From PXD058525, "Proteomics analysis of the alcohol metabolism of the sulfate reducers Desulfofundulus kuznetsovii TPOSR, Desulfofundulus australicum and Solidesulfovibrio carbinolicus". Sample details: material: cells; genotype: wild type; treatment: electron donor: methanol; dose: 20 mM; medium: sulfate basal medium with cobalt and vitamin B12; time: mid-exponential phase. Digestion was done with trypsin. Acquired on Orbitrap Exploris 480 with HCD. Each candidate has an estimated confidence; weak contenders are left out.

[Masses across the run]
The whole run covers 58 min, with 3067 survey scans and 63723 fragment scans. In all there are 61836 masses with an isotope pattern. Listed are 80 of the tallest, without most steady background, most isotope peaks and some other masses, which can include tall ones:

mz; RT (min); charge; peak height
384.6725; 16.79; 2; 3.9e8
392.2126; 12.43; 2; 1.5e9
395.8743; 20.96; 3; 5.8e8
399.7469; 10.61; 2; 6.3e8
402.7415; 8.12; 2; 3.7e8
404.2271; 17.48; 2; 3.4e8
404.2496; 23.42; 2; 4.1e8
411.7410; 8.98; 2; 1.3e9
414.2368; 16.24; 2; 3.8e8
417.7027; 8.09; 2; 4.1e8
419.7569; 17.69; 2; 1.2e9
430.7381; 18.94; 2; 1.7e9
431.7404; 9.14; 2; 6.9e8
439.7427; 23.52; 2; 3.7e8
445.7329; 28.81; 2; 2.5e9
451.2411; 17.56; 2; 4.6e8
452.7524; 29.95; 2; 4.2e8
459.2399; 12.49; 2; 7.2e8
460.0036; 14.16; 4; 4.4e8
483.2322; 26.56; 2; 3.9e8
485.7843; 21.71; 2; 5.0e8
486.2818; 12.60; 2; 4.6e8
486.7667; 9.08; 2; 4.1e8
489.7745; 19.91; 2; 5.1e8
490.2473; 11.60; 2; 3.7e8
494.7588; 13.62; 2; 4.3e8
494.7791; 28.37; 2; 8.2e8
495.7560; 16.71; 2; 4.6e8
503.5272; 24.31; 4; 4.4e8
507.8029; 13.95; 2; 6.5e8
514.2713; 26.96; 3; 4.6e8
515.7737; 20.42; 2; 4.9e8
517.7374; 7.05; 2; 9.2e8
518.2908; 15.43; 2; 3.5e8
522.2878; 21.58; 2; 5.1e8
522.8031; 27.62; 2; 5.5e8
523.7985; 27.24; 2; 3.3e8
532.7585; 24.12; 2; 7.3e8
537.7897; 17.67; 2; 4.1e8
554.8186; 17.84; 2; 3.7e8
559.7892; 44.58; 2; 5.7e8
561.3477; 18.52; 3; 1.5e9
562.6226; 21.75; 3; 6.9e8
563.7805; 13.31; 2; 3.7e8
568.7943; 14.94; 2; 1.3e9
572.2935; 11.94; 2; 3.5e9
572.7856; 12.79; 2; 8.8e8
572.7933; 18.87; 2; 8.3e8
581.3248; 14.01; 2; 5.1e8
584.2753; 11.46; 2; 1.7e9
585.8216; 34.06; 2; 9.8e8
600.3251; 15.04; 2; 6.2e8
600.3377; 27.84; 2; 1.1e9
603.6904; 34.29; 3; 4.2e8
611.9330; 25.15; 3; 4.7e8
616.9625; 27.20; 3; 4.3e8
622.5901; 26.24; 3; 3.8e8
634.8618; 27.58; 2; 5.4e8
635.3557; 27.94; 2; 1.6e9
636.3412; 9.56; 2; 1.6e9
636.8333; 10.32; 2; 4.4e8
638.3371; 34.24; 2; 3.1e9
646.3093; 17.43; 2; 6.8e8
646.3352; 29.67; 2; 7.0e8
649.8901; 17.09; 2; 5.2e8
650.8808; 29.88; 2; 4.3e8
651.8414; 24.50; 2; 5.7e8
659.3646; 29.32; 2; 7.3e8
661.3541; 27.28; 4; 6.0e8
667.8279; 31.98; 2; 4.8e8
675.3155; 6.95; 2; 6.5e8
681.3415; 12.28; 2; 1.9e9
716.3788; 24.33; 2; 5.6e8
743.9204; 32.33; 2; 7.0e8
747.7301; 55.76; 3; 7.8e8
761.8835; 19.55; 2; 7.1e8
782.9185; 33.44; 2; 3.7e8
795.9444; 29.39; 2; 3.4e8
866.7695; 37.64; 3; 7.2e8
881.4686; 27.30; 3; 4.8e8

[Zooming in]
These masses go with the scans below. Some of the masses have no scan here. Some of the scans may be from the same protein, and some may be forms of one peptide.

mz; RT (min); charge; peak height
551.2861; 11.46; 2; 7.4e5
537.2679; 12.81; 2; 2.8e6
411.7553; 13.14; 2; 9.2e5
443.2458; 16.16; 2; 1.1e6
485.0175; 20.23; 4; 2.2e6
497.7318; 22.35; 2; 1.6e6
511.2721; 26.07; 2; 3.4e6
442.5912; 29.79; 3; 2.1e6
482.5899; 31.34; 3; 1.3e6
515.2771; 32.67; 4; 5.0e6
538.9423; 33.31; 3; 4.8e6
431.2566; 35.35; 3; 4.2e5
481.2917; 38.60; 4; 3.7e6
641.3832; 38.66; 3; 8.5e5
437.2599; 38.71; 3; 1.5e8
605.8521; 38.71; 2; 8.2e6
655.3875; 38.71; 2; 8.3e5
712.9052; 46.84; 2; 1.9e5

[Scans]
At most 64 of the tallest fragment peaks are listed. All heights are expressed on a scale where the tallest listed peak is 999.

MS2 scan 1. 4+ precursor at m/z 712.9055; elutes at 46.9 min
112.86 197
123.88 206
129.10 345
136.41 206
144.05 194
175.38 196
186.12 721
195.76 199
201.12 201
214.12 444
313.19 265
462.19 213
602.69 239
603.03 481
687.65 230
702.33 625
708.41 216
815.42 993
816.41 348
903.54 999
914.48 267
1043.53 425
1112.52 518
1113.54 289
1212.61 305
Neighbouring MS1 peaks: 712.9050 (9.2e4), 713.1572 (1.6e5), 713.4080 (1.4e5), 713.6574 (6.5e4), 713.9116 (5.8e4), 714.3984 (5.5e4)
Proposed peptides:
  DRLDAMLVEPEELAWILAAKPALRK [uncertain]
From: ABC transporter substrate-binding protein (C3Y92_12825, A0A4P6HQB9, Solidesulfovibrio carbinolicus), if the peptide is right
Peaks accounted for:
m/z 903.54: y16++
m/z 602.69: y16+++
m/z 702.33: b6+
m/z 815.42: b7+
m/z 914.48: b8+
m/z 1043.53: b9+
m/z 129.10: y1-H2O+
m/z 708.41: prec-H2O++++
m/z 603.03: y16+++ isotope

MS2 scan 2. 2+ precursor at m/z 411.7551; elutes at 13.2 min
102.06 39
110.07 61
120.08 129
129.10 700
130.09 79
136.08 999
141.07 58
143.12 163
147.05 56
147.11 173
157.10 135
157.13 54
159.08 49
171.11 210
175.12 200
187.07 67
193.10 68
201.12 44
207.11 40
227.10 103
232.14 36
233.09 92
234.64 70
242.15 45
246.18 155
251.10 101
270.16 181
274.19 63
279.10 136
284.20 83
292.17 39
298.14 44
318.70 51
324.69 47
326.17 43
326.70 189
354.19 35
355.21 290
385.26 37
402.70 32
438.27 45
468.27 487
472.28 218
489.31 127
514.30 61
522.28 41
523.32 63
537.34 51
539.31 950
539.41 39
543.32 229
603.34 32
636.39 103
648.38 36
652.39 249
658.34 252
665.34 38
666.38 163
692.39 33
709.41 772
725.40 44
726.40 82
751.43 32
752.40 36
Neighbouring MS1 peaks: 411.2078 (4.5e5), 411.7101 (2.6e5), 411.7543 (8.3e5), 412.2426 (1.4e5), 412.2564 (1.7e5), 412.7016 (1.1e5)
Proposed peptides:
  LGLAGHVR [secure]
From: Ribonuclease 3 (rnc, A0A4P6HM65, Solidesulfovibrio carbinolicus)
Peaks accounted for:
m/z 175.12: y1+
m/z 274.19: y2+
m/z 468.27: y4+
m/z 234.64: y4++
m/z 539.31: y5+
m/z 270.16: y5++
m/z 652.39: y6+
m/z 326.70: y6++
m/z 709.41: y7+
m/z 355.21: y7++
m/z 171.11: b2+
m/z 284.20: b3+
m/z 648.38: b7+
m/z 324.69: b7++
m/z 522.28: y5-NH3+
m/z 692.39: y7-NH3+
m/z 143.12: a2+
m/z 242.15: int. GLA
m/z 110.07: imm(H)

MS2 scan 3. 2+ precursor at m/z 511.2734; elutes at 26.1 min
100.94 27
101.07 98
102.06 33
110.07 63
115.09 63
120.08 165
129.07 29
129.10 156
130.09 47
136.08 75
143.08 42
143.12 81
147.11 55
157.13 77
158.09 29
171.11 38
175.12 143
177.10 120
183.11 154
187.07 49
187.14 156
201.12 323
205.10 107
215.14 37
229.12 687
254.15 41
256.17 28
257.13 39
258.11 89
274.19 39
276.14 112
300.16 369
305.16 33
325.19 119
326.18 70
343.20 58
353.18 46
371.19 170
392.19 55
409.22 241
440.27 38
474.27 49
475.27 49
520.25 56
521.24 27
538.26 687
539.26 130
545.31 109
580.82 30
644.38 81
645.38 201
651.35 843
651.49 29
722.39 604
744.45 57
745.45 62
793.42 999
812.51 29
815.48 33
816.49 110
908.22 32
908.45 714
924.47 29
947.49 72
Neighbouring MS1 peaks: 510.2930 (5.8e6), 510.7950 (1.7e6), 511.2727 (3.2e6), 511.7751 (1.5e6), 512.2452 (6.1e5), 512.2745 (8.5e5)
Proposed peptides:
  LDAAIESFR [secure]
From: ABC transporter substrate-binding protein (C3Y92_12825, A0A4P6HQB9, Solidesulfovibrio carbinolicus)
Peaks accounted for:
m/z 175.12: y1+
m/z 409.22: y3+
m/z 538.26: y4+
m/z 651.35: y5+
m/z 326.18: y5++
m/z 722.39: y6+
m/z 793.42: y7+
m/z 908.45: y8+
m/z 229.12: b2+
m/z 300.16: b3+
m/z 371.19: b4+
m/z 158.09: y1-NH3+
m/z 305.16: y2-NH3+
m/z 392.19: y3-NH3+
m/z 520.25: y4-H2O+
m/z 353.18: b4-H2O+
m/z 201.12: a2+
m/z 343.20: a4+
m/z 115.09: int. AA-CO
m/z 143.08: int. AA
m/z 187.07: int. DA
m/z 256.17: int. AAI
m/z 258.11: int. DAA
m/z 102.06: imm(E)
m/z 120.08: imm(F)
Apparently also in the isolation window: GFAVVAAEVR [z=2] - b2+ 205.10, y2+ 274.19, b3+ 276.14, y4+ 474.27, y5+ 545.31, y6+ 644.38

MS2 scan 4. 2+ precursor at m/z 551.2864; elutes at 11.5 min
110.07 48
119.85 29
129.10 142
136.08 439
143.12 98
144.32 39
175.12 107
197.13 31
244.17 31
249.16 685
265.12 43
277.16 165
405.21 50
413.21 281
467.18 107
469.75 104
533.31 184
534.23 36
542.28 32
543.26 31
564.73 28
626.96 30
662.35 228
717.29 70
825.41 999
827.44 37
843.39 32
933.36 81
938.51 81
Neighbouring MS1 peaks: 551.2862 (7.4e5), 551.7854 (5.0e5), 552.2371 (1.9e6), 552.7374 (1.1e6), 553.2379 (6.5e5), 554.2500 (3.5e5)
Proposed peptides:
  YIYEKTER [secure]
From: Integration host factor subunit alpha (C3Y92_00740, A0A4P6HFG9, Solidesulfovibrio carbinolicus)
Peaks accounted for:
m/z 175.12: y1+
m/z 405.21: y3+
m/z 533.31: y4+
m/z 662.35: y5+
m/z 825.41: y6+
m/z 413.21: y6++
m/z 938.51: y7+
m/z 469.75: y7++
m/z 277.16: b2+
m/z 249.16: a2+
m/z 542.28: prec-H2O++
m/z 136.08: imm(Y)

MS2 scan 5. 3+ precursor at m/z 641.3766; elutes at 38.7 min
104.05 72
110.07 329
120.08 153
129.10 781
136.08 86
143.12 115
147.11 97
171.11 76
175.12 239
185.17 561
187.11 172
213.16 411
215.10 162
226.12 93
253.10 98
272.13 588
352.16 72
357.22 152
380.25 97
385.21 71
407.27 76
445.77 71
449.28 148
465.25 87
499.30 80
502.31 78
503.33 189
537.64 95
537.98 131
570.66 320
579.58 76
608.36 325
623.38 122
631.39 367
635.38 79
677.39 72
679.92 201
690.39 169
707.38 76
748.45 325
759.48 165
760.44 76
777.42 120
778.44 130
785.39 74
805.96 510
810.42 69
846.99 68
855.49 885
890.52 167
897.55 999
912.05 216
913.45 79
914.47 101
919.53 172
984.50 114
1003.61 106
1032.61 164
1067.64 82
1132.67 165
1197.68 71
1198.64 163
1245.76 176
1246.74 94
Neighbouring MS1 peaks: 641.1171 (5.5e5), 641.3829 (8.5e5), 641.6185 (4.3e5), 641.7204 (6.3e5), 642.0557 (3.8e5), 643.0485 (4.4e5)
Proposed peptides:
  VLVDHLLELMKQSIKR [probable]
From: Integration host factor subunit alpha (C3Y92_00740, A0A4P6HFG9, Solidesulfovibrio carbinolicus)
Peaks accounted for:
m/z 175.12: y1+
m/z 503.33: y4+
m/z 631.39: y5+
m/z 759.48: y6+
m/z 380.25: y6++
m/z 890.52: y7+
m/z 445.77: y7++
m/z 1003.61: y8+
m/z 502.31: y8++
m/z 1132.67: y9+
m/z 1245.76: y10+
m/z 623.38: y10++
m/z 679.92: y11++
m/z 748.45: y12++
m/z 805.96: y13++
m/z 537.64: y13+++
m/z 855.49: y14++
m/z 570.66: y14+++
m/z 912.05: y15++
m/z 608.36: y15+++
m/z 213.16: b2+
m/z 677.39: b6+
m/z 919.53: b8+
m/z 1032.61: b9+
m/z 846.99: y14-NH3++
m/z 185.17: a2+
m/z 635.38: prec-H2O+++
m/z 187.11: int. VD-CO
m/z 215.10: int. VD
m/z 253.10: int. DH
m/z 352.16: int. VDH
m/z 465.25: int. LVDH
m/z 104.05: imm(M)
m/z 110.07: imm(H)
m/z 537.98: y13+++ isotope

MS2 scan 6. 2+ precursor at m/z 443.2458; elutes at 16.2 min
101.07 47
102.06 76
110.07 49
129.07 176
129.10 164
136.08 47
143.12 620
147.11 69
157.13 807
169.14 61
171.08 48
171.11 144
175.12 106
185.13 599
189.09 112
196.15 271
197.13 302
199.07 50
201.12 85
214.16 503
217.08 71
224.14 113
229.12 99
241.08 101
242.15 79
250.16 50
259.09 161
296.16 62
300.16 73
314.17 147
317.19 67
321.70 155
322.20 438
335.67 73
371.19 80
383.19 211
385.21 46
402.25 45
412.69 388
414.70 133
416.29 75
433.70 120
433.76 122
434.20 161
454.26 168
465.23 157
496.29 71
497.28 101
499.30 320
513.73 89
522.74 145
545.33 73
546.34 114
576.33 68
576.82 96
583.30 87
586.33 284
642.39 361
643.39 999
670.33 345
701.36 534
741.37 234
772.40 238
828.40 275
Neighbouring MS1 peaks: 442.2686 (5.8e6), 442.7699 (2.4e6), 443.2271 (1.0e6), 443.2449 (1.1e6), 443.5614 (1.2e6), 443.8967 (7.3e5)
Proposed peptides:
  LADSPLGGR [secure]
From: ABC transporter substrate-binding protein (C3Y92_12825, A0A4P6HQB9, Solidesulfovibrio carbinolicus)
Peaks accounted for:
m/z 175.12: y1+
m/z 402.25: y4+
m/z 499.30: y5+
m/z 250.16: y5++
m/z 586.33: y6+
m/z 701.36: y7+
m/z 772.40: y8+
m/z 185.13: b2+
m/z 300.16: b3+
m/z 157.13: a2+
Apparently also in the isolation window: GLLDTSASEHAAR [z=3] - b2+ 171.11, y3+ 317.19, y4+ 454.26, y5+ 583.30, y6+ 670.33, y7+ 741.37, y8+ 828.40

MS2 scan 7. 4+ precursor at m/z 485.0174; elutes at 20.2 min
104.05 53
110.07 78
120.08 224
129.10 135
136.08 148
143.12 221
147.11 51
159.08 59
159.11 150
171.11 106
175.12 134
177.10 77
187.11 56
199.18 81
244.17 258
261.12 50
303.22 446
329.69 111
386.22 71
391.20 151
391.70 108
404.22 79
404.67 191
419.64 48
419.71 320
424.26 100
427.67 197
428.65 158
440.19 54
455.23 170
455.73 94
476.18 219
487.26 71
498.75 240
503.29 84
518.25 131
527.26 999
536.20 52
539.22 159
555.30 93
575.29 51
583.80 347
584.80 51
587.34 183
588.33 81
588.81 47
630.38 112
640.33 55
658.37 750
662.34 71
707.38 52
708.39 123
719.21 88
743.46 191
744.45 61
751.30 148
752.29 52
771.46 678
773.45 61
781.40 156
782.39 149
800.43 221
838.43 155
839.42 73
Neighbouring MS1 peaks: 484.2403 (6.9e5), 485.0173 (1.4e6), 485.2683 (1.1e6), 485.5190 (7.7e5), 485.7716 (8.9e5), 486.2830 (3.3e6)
Proposed peptides:
  ARPVYALLGSAGPEHDKR [secure]
From: Ribonuclease 3 (rnc, A0A4P6HM65, Solidesulfovibrio carbinolicus)
Peaks accounted for:
m/z 175.12: y1+
m/z 303.22: y2+
m/z 555.30: y4+
m/z 781.40: y6+
m/z 391.20: y6++
m/z 838.43: y7+
m/z 419.71: y7++
m/z 455.23: y8++
m/z 498.75: y9++
m/z 527.26: y10++
m/z 583.80: y11++
m/z 424.26: b4+
m/z 587.34: b5+
m/z 658.37: b6+
m/z 329.69: b6++
m/z 771.46: b7+
m/z 386.22: b7++
m/z 518.25: y10-H2O++
m/z 575.29: y11-NH3++
m/z 630.38: a6+
m/z 743.46: a7+
m/z 143.12: int. LG-CO
m/z 159.08: int. SA
m/z 171.11: int. LG
m/z 110.07: imm(H)
m/z 136.08: imm(Y)

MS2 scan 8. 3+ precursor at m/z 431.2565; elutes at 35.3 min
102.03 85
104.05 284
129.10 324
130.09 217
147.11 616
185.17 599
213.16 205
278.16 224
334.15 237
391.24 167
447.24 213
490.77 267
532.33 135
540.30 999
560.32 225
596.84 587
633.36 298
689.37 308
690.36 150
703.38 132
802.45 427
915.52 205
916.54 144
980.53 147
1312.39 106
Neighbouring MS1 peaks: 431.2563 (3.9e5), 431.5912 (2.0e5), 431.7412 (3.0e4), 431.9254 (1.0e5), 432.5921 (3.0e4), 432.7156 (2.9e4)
Compared with scan 5, the neutral mass is about 630.36 Da lighter. Shared peaks include scan 5's b2+. Shifted by that mass, divided by the ion's charge: scan 5's y13++ to 490.77 (y8++ here), y14++ to 540.30 (y9++ here).
Proposed peptides:
  VLVD[-18.0106]HLLELMK [favoured]
From: Integration host factor subunit alpha (C3Y92_00740, A0A4P6HFG9, Solidesulfovibrio carbinolicus), if the peptide is right
Peaks accounted for:
m/z 147.11: y1+
m/z 278.16: y2+
m/z 391.24: y3+
m/z 980.53: y8+
m/z 490.77: y8++
m/z 540.30: y9++
m/z 596.84: y10++
m/z 213.16: b2+
m/z 129.10: y1-H2O+
m/z 130.09: y1-NH3+
m/z 185.17: a2+
m/z 334.15: int. VD[-18.0106]H
m/z 447.24: int. LVD[-18.0106]H
m/z 104.05: imm(M)

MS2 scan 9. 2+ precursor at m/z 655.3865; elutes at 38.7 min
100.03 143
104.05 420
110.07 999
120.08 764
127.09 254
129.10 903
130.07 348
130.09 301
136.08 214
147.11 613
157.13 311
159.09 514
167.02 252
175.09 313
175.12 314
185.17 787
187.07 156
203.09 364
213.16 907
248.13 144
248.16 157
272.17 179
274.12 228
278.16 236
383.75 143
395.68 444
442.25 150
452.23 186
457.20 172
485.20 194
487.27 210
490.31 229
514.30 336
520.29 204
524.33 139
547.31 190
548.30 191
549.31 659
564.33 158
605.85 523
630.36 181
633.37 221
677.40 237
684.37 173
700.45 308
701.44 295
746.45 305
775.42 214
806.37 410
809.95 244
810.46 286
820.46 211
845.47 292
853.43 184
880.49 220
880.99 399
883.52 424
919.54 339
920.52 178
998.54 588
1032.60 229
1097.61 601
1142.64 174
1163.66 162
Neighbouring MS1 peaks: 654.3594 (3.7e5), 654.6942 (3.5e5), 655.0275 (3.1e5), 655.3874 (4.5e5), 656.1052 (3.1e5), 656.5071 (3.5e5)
Against scan 5, the neutral mass is about 612.35 Da lighter. The peaks in common include scan 5's b2+, b6+ and b8+. Moved by the same mass, divided by the ion's charge: scan 5's y14++ to 549.31 (y9++ here).
Proposed peptides:
  VLVDHLLELMK [secure]
From: Integration host factor subunit alpha (C3Y92_00740, A0A4P6HFG9, Solidesulfovibrio carbinolicus)
Peaks accounted for:
m/z 147.11: y1+
m/z 278.16: y2+
m/z 520.29: y4+
m/z 633.37: y5+
m/z 746.45: y6+
m/z 883.52: y7+
m/z 442.25: y7++
m/z 998.54: y8+
m/z 1097.61: y9+
m/z 549.31: y9++
m/z 605.85: y10++
m/z 213.16: b2+
m/z 564.33: b5+
m/z 677.40: b6+
m/z 919.54: b8+
m/z 1163.66: b10+
m/z 129.10: y1-H2O+
m/z 130.09: y1-NH3+
m/z 185.17: a2+
m/z 104.05: imm(M)
m/z 110.07: imm(H)

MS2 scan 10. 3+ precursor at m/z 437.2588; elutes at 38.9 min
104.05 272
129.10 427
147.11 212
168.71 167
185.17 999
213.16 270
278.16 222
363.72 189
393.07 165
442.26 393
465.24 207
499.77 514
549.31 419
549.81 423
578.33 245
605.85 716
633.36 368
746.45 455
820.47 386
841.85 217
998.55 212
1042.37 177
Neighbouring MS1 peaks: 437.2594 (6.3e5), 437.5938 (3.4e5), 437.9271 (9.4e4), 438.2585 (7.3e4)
Same neutral mass as scan 9, in a different charge state and at about the same time. Recurring here: scan 9's y1+, y2+, y5+, y6+, y7++, y8+, y9++ and y10++.
Proposed peptides:
  VLVDHLLELMK [secure]
From: Integration host factor subunit alpha (C3Y92_00740, A0A4P6HFG9, Solidesulfovibrio carbinolicus)
Peaks accounted for:
m/z 147.11: y1+
m/z 278.16: y2+
m/z 633.36: y5+
m/z 746.45: y6+
m/z 442.26: y7++
m/z 998.55: y8+
m/z 499.77: y8++
m/z 549.31: y9++
m/z 605.85: y10++
m/z 213.16: b2+
m/z 129.10: y1-H2O+
m/z 185.17: a2+
m/z 465.24: int. LVDH
m/z 104.05: imm(M)
m/z 549.81: y9++ isotope

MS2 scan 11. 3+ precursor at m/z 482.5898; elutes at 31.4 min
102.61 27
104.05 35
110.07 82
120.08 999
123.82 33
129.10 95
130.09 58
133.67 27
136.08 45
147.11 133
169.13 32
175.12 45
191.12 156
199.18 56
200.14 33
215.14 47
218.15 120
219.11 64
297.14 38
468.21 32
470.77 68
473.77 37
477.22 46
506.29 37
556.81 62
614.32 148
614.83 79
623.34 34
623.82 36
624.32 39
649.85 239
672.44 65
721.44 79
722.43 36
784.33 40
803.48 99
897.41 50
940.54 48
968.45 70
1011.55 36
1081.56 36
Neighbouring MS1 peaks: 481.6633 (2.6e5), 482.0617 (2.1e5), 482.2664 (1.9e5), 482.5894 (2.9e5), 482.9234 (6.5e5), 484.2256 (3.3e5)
Proposed peptides:
  FADTAHMVELLAK [secure]
From: ABC transporter substrate-binding protein (C3Y92_12825, A0A4P6HQB9, Solidesulfovibrio carbinolicus)
Peaks accounted for:
m/z 147.11: y1+
m/z 218.15: y2+
m/z 672.44: y6+
m/z 803.48: y7+
m/z 940.54: y8+
m/z 470.77: y8++
m/z 506.29: y9++
m/z 556.81: y10++
m/z 649.85: y12++
m/z 219.11: b2+
m/z 129.10: y1-H2O+
m/z 130.09: y1-NH3+
m/z 200.14: y2-H2O+
m/z 191.12: a2+
m/z 104.05: imm(M)
m/z 110.07: imm(H)
m/z 120.08: imm(F)

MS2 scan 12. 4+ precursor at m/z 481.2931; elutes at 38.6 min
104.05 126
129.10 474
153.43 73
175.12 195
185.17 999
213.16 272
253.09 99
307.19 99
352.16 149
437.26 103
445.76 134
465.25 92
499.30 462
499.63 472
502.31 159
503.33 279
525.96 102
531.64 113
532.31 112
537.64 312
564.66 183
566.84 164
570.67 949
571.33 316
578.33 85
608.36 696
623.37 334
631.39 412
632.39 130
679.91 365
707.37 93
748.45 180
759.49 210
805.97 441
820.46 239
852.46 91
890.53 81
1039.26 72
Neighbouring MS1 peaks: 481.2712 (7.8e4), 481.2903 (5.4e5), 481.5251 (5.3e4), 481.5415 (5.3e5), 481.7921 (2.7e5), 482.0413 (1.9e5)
Same neutral mass as scan 5, at another charge and at about the same time. Shared peaks include scan 5's y8++, y10++, y11++, y12++, y13++, y13+++, y14+++ and y15+++.
Proposed peptides:
  VLVDHLLELMKQSIKR [probable]
From: Integration host factor subunit alpha (C3Y92_00740, A0A4P6HFG9, Solidesulfovibrio carbinolicus)
Peaks accounted for:
m/z 175.12: y1+
m/z 503.33: y4+
m/z 631.39: y5+
m/z 759.49: y6+
m/z 890.53: y7+
m/z 445.76: y7++
m/z 502.31: y8++
m/z 566.84: y9++
m/z 623.37: y10++
m/z 679.91: y11++
m/z 748.45: y12++
m/z 499.30: y12+++
m/z 805.97: y13++
m/z 537.64: y13+++
m/z 570.67: y14+++
m/z 608.36: y15+++
m/z 213.16: b2+
m/z 307.19: y5-H2O++
m/z 437.26: y7-NH3++
m/z 185.17: a2+
m/z 253.09: int. DH
m/z 352.16: int. VDH
m/z 465.25: int. LVDH
m/z 104.05: imm(M)
m/z 499.63: y12+++ isotope

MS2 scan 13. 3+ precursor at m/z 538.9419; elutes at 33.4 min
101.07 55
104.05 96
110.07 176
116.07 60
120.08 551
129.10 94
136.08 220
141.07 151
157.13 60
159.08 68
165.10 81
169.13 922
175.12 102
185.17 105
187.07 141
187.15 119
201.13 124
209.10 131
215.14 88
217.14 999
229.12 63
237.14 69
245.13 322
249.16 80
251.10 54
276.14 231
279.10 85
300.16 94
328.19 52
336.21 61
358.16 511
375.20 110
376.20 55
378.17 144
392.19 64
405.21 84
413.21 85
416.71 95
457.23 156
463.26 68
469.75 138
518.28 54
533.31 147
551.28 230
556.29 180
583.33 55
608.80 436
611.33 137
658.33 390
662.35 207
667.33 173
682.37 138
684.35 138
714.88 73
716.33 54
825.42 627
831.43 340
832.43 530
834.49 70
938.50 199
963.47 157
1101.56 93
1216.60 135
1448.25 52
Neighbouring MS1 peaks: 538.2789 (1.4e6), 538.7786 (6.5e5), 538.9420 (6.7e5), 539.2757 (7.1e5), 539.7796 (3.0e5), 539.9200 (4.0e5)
Relative to scan 4, this peptide measures about 513.25 Da heavier. The peaks in common include scan 4's y1+, y3+, y4+, y5+, y6+, y6++, y7+ and y7++.
Proposed peptides:
  ADIVDYIYEKTER [secure]
From: Integration host factor subunit alpha (C3Y92_00740, A0A4P6HFG9, Solidesulfovibrio carbinolicus)
Peaks accounted for:
m/z 175.12: y1+
m/z 405.21: y3+
m/z 533.31: y4+
m/z 662.35: y5+
m/z 825.42: y6+
m/z 413.21: y6++
m/z 938.50: y7+
m/z 469.75: y7++
m/z 1101.56: y8+
m/z 551.28: y8++
m/z 1216.60: y9+
m/z 608.80: y9++
m/z 658.33: y10++
m/z 714.88: y11++
m/z 187.07: b2+
m/z 300.16: b3+
m/z 159.08: a2+
m/z 328.19: int. DIV
m/z 378.17: int. VDY
m/z 136.08: imm(Y)

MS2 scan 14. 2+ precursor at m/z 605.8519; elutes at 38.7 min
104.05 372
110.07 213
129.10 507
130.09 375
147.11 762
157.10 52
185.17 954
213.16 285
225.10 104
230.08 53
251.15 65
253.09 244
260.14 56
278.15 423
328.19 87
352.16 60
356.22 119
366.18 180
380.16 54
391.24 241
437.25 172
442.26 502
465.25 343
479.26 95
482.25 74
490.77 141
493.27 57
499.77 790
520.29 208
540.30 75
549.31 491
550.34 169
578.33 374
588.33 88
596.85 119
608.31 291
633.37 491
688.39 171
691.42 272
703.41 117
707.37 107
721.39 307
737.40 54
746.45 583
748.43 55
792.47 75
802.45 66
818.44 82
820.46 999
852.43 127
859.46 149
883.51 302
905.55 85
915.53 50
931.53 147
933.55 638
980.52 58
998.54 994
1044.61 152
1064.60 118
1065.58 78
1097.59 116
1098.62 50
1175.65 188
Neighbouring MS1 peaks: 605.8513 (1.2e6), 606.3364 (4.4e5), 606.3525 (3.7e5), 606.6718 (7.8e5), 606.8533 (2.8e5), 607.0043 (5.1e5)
Compared with scan 10, the neutral mass is about 99.07 Da lighter. The two peak together, so the shorter may have broken off the longer in the ion source. Recurring here: scan 10's y1+, y2+, y5+, y6+, y7++, y8+, y8++ and y9++.
Proposed peptides:
  LVDHLLELMK [secure]
From: Integration host factor subunit alpha (C3Y92_00740, A0A4P6HFG9, Solidesulfovibrio carbinolicus)
Peaks accounted for:
m/z 147.11: y1+
m/z 278.15: y2+
m/z 391.24: y3+
m/z 520.29: y4+
m/z 633.37: y5+
m/z 746.45: y6+
m/z 883.51: y7+
m/z 442.26: y7++
m/z 998.54: y8+
m/z 499.77: y8++
m/z 549.31: y9++
m/z 213.16: b2+
m/z 328.19: b3+
m/z 465.25: b4+
m/z 578.33: b5+
m/z 691.42: b6+
m/z 820.46: b7+
m/z 933.55: b8+
m/z 1064.60: b9+
m/z 129.10: y1-H2O+
m/z 130.09: y1-NH3+
m/z 260.14: y2-H2O+
m/z 980.52: y8-H2O+
m/z 490.77: y8-H2O++
m/z 540.30: y9-H2O++
m/z 802.45: b7-H2O+
m/z 915.53: b8-H2O+
m/z 185.17: a2+
m/z 550.34: a5+
m/z 792.47: a7+
m/z 905.55: a8+
m/z 596.85: prec-H2O++
m/z 225.10: int. DH-CO
m/z 251.15: int. HL
m/z 253.09: int. DH
m/z 352.16: int. VDH
m/z 356.22: int. LLE
m/z 366.18: int. DHL
m/z 479.26: int. DHLL
m/z 104.05: imm(M)
m/z 110.07: imm(H)

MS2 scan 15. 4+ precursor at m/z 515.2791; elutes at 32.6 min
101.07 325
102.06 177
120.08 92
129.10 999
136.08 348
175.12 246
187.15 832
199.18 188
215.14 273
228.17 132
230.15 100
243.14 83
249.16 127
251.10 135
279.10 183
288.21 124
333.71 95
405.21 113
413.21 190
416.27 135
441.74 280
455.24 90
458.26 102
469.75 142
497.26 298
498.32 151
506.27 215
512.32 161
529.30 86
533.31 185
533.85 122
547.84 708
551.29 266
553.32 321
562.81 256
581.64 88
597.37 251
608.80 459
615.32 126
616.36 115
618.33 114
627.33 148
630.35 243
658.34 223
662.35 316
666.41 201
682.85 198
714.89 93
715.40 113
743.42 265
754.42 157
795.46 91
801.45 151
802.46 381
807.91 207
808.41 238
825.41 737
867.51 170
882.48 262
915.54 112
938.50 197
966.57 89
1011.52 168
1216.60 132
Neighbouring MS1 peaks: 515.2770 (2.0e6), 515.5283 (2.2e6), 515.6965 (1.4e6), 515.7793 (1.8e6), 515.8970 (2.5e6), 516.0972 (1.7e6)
Relative to scan 13, the neutral mass is about 443.28 Da heavier. The peaks in common include that scan's y6++, y7+, y7++, y8++, y9+, y9++, y10++ and y11++. Moved by the same mass: scan 13's b2+ to 630.35 (b6+ here).
Proposed peptides:
  TLTKADIVDYIYEKTER [secure]
From: Integration host factor subunit alpha (C3Y92_00740, A0A4P6HFG9, Solidesulfovibrio carbinolicus)
Peaks accounted for:
m/z 175.12: y1+
m/z 405.21: y3+
m/z 533.31: y4+
m/z 662.35: y5+
m/z 825.41: y6+
m/z 413.21: y6++
m/z 938.50: y7+
m/z 469.75: y7++
m/z 551.29: y8++
m/z 1216.60: y9+
m/z 608.80: y9++
m/z 658.34: y10++
m/z 714.89: y11++
m/z 807.91: y13++
m/z 581.64: y14+++
m/z 615.32: y15+++
m/z 215.14: b2+
m/z 630.35: b6+
m/z 743.42: b7+
m/z 249.16: b5-H2O++
m/z 187.15: a2+
m/z 230.15: int. TK
m/z 251.10: int. DY-CO
m/z 279.10: int. DY
m/z 102.06: imm(E)
m/z 136.08: imm(Y)
m/z 808.41: y13++ isotope

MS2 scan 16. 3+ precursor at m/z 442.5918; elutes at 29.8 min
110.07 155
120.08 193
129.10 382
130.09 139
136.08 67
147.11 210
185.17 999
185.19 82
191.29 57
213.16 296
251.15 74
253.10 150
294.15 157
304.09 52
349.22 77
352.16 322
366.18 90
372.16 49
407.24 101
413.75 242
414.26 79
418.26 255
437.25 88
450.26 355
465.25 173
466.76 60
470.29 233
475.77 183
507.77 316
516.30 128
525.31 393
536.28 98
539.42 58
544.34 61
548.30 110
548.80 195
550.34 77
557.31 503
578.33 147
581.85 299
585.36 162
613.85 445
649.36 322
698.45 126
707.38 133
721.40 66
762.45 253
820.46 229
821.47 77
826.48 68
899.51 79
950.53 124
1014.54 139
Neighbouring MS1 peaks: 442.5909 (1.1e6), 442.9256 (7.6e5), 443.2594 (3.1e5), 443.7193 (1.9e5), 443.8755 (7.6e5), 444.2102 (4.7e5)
Relative to scan 9, this peptide measures about 16.00 Da heavier. Recurring here: that scan's b2+ and y1+. Moved by the same mass: that scan's y2+ to 294.15, y4+ to 536.28, y5+ to 649.36, y6+ to 762.45, y7+ to 899.51.
Proposed peptides:
  VLVDHLLELM[+15.9949]K [secure]
From: Integration host factor subunit alpha (C3Y92_00740, A0A4P6HFG9, Solidesulfovibrio carbinolicus)
Peaks accounted for:
m/z 147.11: y1+
m/z 294.15: y2+
m/z 407.24: y3+
m/z 536.28: y4+
m/z 649.36: y5+
m/z 762.45: y6+
m/z 899.51: y7+
m/z 450.26: y7++
m/z 1014.54: y8+
m/z 507.77: y8++
m/z 557.31: y9++
m/z 613.85: y10++
m/z 213.16: b2+
m/z 129.10: y1-H2O+
m/z 130.09: y1-NH3+
m/z 585.36: y5-CH4SO+
m/z 698.45: y6-CH4SO+
m/z 475.77: y8-CH4SO++
m/z 525.31: y9-CH4SO++
m/z 548.30: y9-H2O++
m/z 548.80: y9-NH3++
m/z 581.85: y10-CH4SO++
m/z 185.17: a2+
m/z 251.15: int. HL
m/z 253.10: int. DH
m/z 366.18: int. DHL
m/z 465.25: int. LVDH
m/z 110.07: imm(H)

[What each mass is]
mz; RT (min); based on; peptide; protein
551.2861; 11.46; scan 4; YIYEKTER; Integration host factor subunit alpha (A0A4P6HFG9)
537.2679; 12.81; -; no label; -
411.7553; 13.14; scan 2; LGLAGHVR; rnc
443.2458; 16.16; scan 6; LADSPLGGR; ABC transporter substrate-binding protein (A0A4P6HQB9)
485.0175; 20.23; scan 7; ARPVYALLGSAGPEHDKR; rnc
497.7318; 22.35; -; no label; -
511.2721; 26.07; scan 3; LDAAIESFR; ABC transporter substrate-binding protein (A0A4P6HQB9)
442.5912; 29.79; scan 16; VLVDHLLELM[+15.9949]K; Integration host factor subunit alpha (A0A4P6HFG9)
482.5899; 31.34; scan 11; FADTAHMVELLAK; ABC transporter substrate-binding protein (A0A4P6HQB9)
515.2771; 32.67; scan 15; TLTKADIVDYIYEKTER; Integration host factor subunit alpha (A0A4P6HFG9)
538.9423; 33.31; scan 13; ADIVDYIYEKTER; Integration host factor subunit alpha (A0A4P6HFG9)
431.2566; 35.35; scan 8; VLVD[-18.0106]HLLELMK (uncertain); Integration host factor subunit alpha (A0A4P6HFG9), if the peptide is right
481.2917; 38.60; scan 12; VLVDHLLELMKQSIKR; Integration host factor subunit alpha (A0A4P6HFG9)
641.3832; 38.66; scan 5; VLVDHLLELMKQSIKR; Integration host factor subunit alpha (A0A4P6HFG9)
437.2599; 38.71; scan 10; VLVDHLLELMK; Integration host factor subunit alpha (A0A4P6HFG9)
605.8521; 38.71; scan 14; LVDHLLELMK; Integration host factor subunit alpha (A0A4P6HFG9)
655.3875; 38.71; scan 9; VLVDHLLELMK; Integration host factor subunit alpha (A0A4P6HFG9)
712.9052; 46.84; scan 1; DRLDAMLVEPEELAWILAAKPALRK (uncertain); ABC transporter substrate-binding protein (A0A4P6HQB9), if the peptide is right

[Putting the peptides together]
- Scans 2 and 7: 2 peptides of Ribonuclease 3 (rnc, A0A4P6HM65, Solidesulfovibrio carbinolicus). These scans cover residues 103-110 and 185-202 of its 243 residues.
- Scans 3, 6 and 11: 3 peptides of ABC transporter substrate-binding protein (C3Y92_12825, A0A4P6HQB9, Solidesulfovibrio carbinolicus). These scans cover residues 187-199, 231-239 and 256-264 of its 280 residues. Scan 1 may belong here too.
- Scans 4, 5, 9, 10, 12, 13, 14, 15 and 16: 6 peptides of Integration host factor subunit alpha (C3Y92_00740, A0A4P6HFG9, Solidesulfovibrio carbinolicus). These scans cover residues 5-21 and 28-43 of its 100 residues. Scan 8 may belong here too.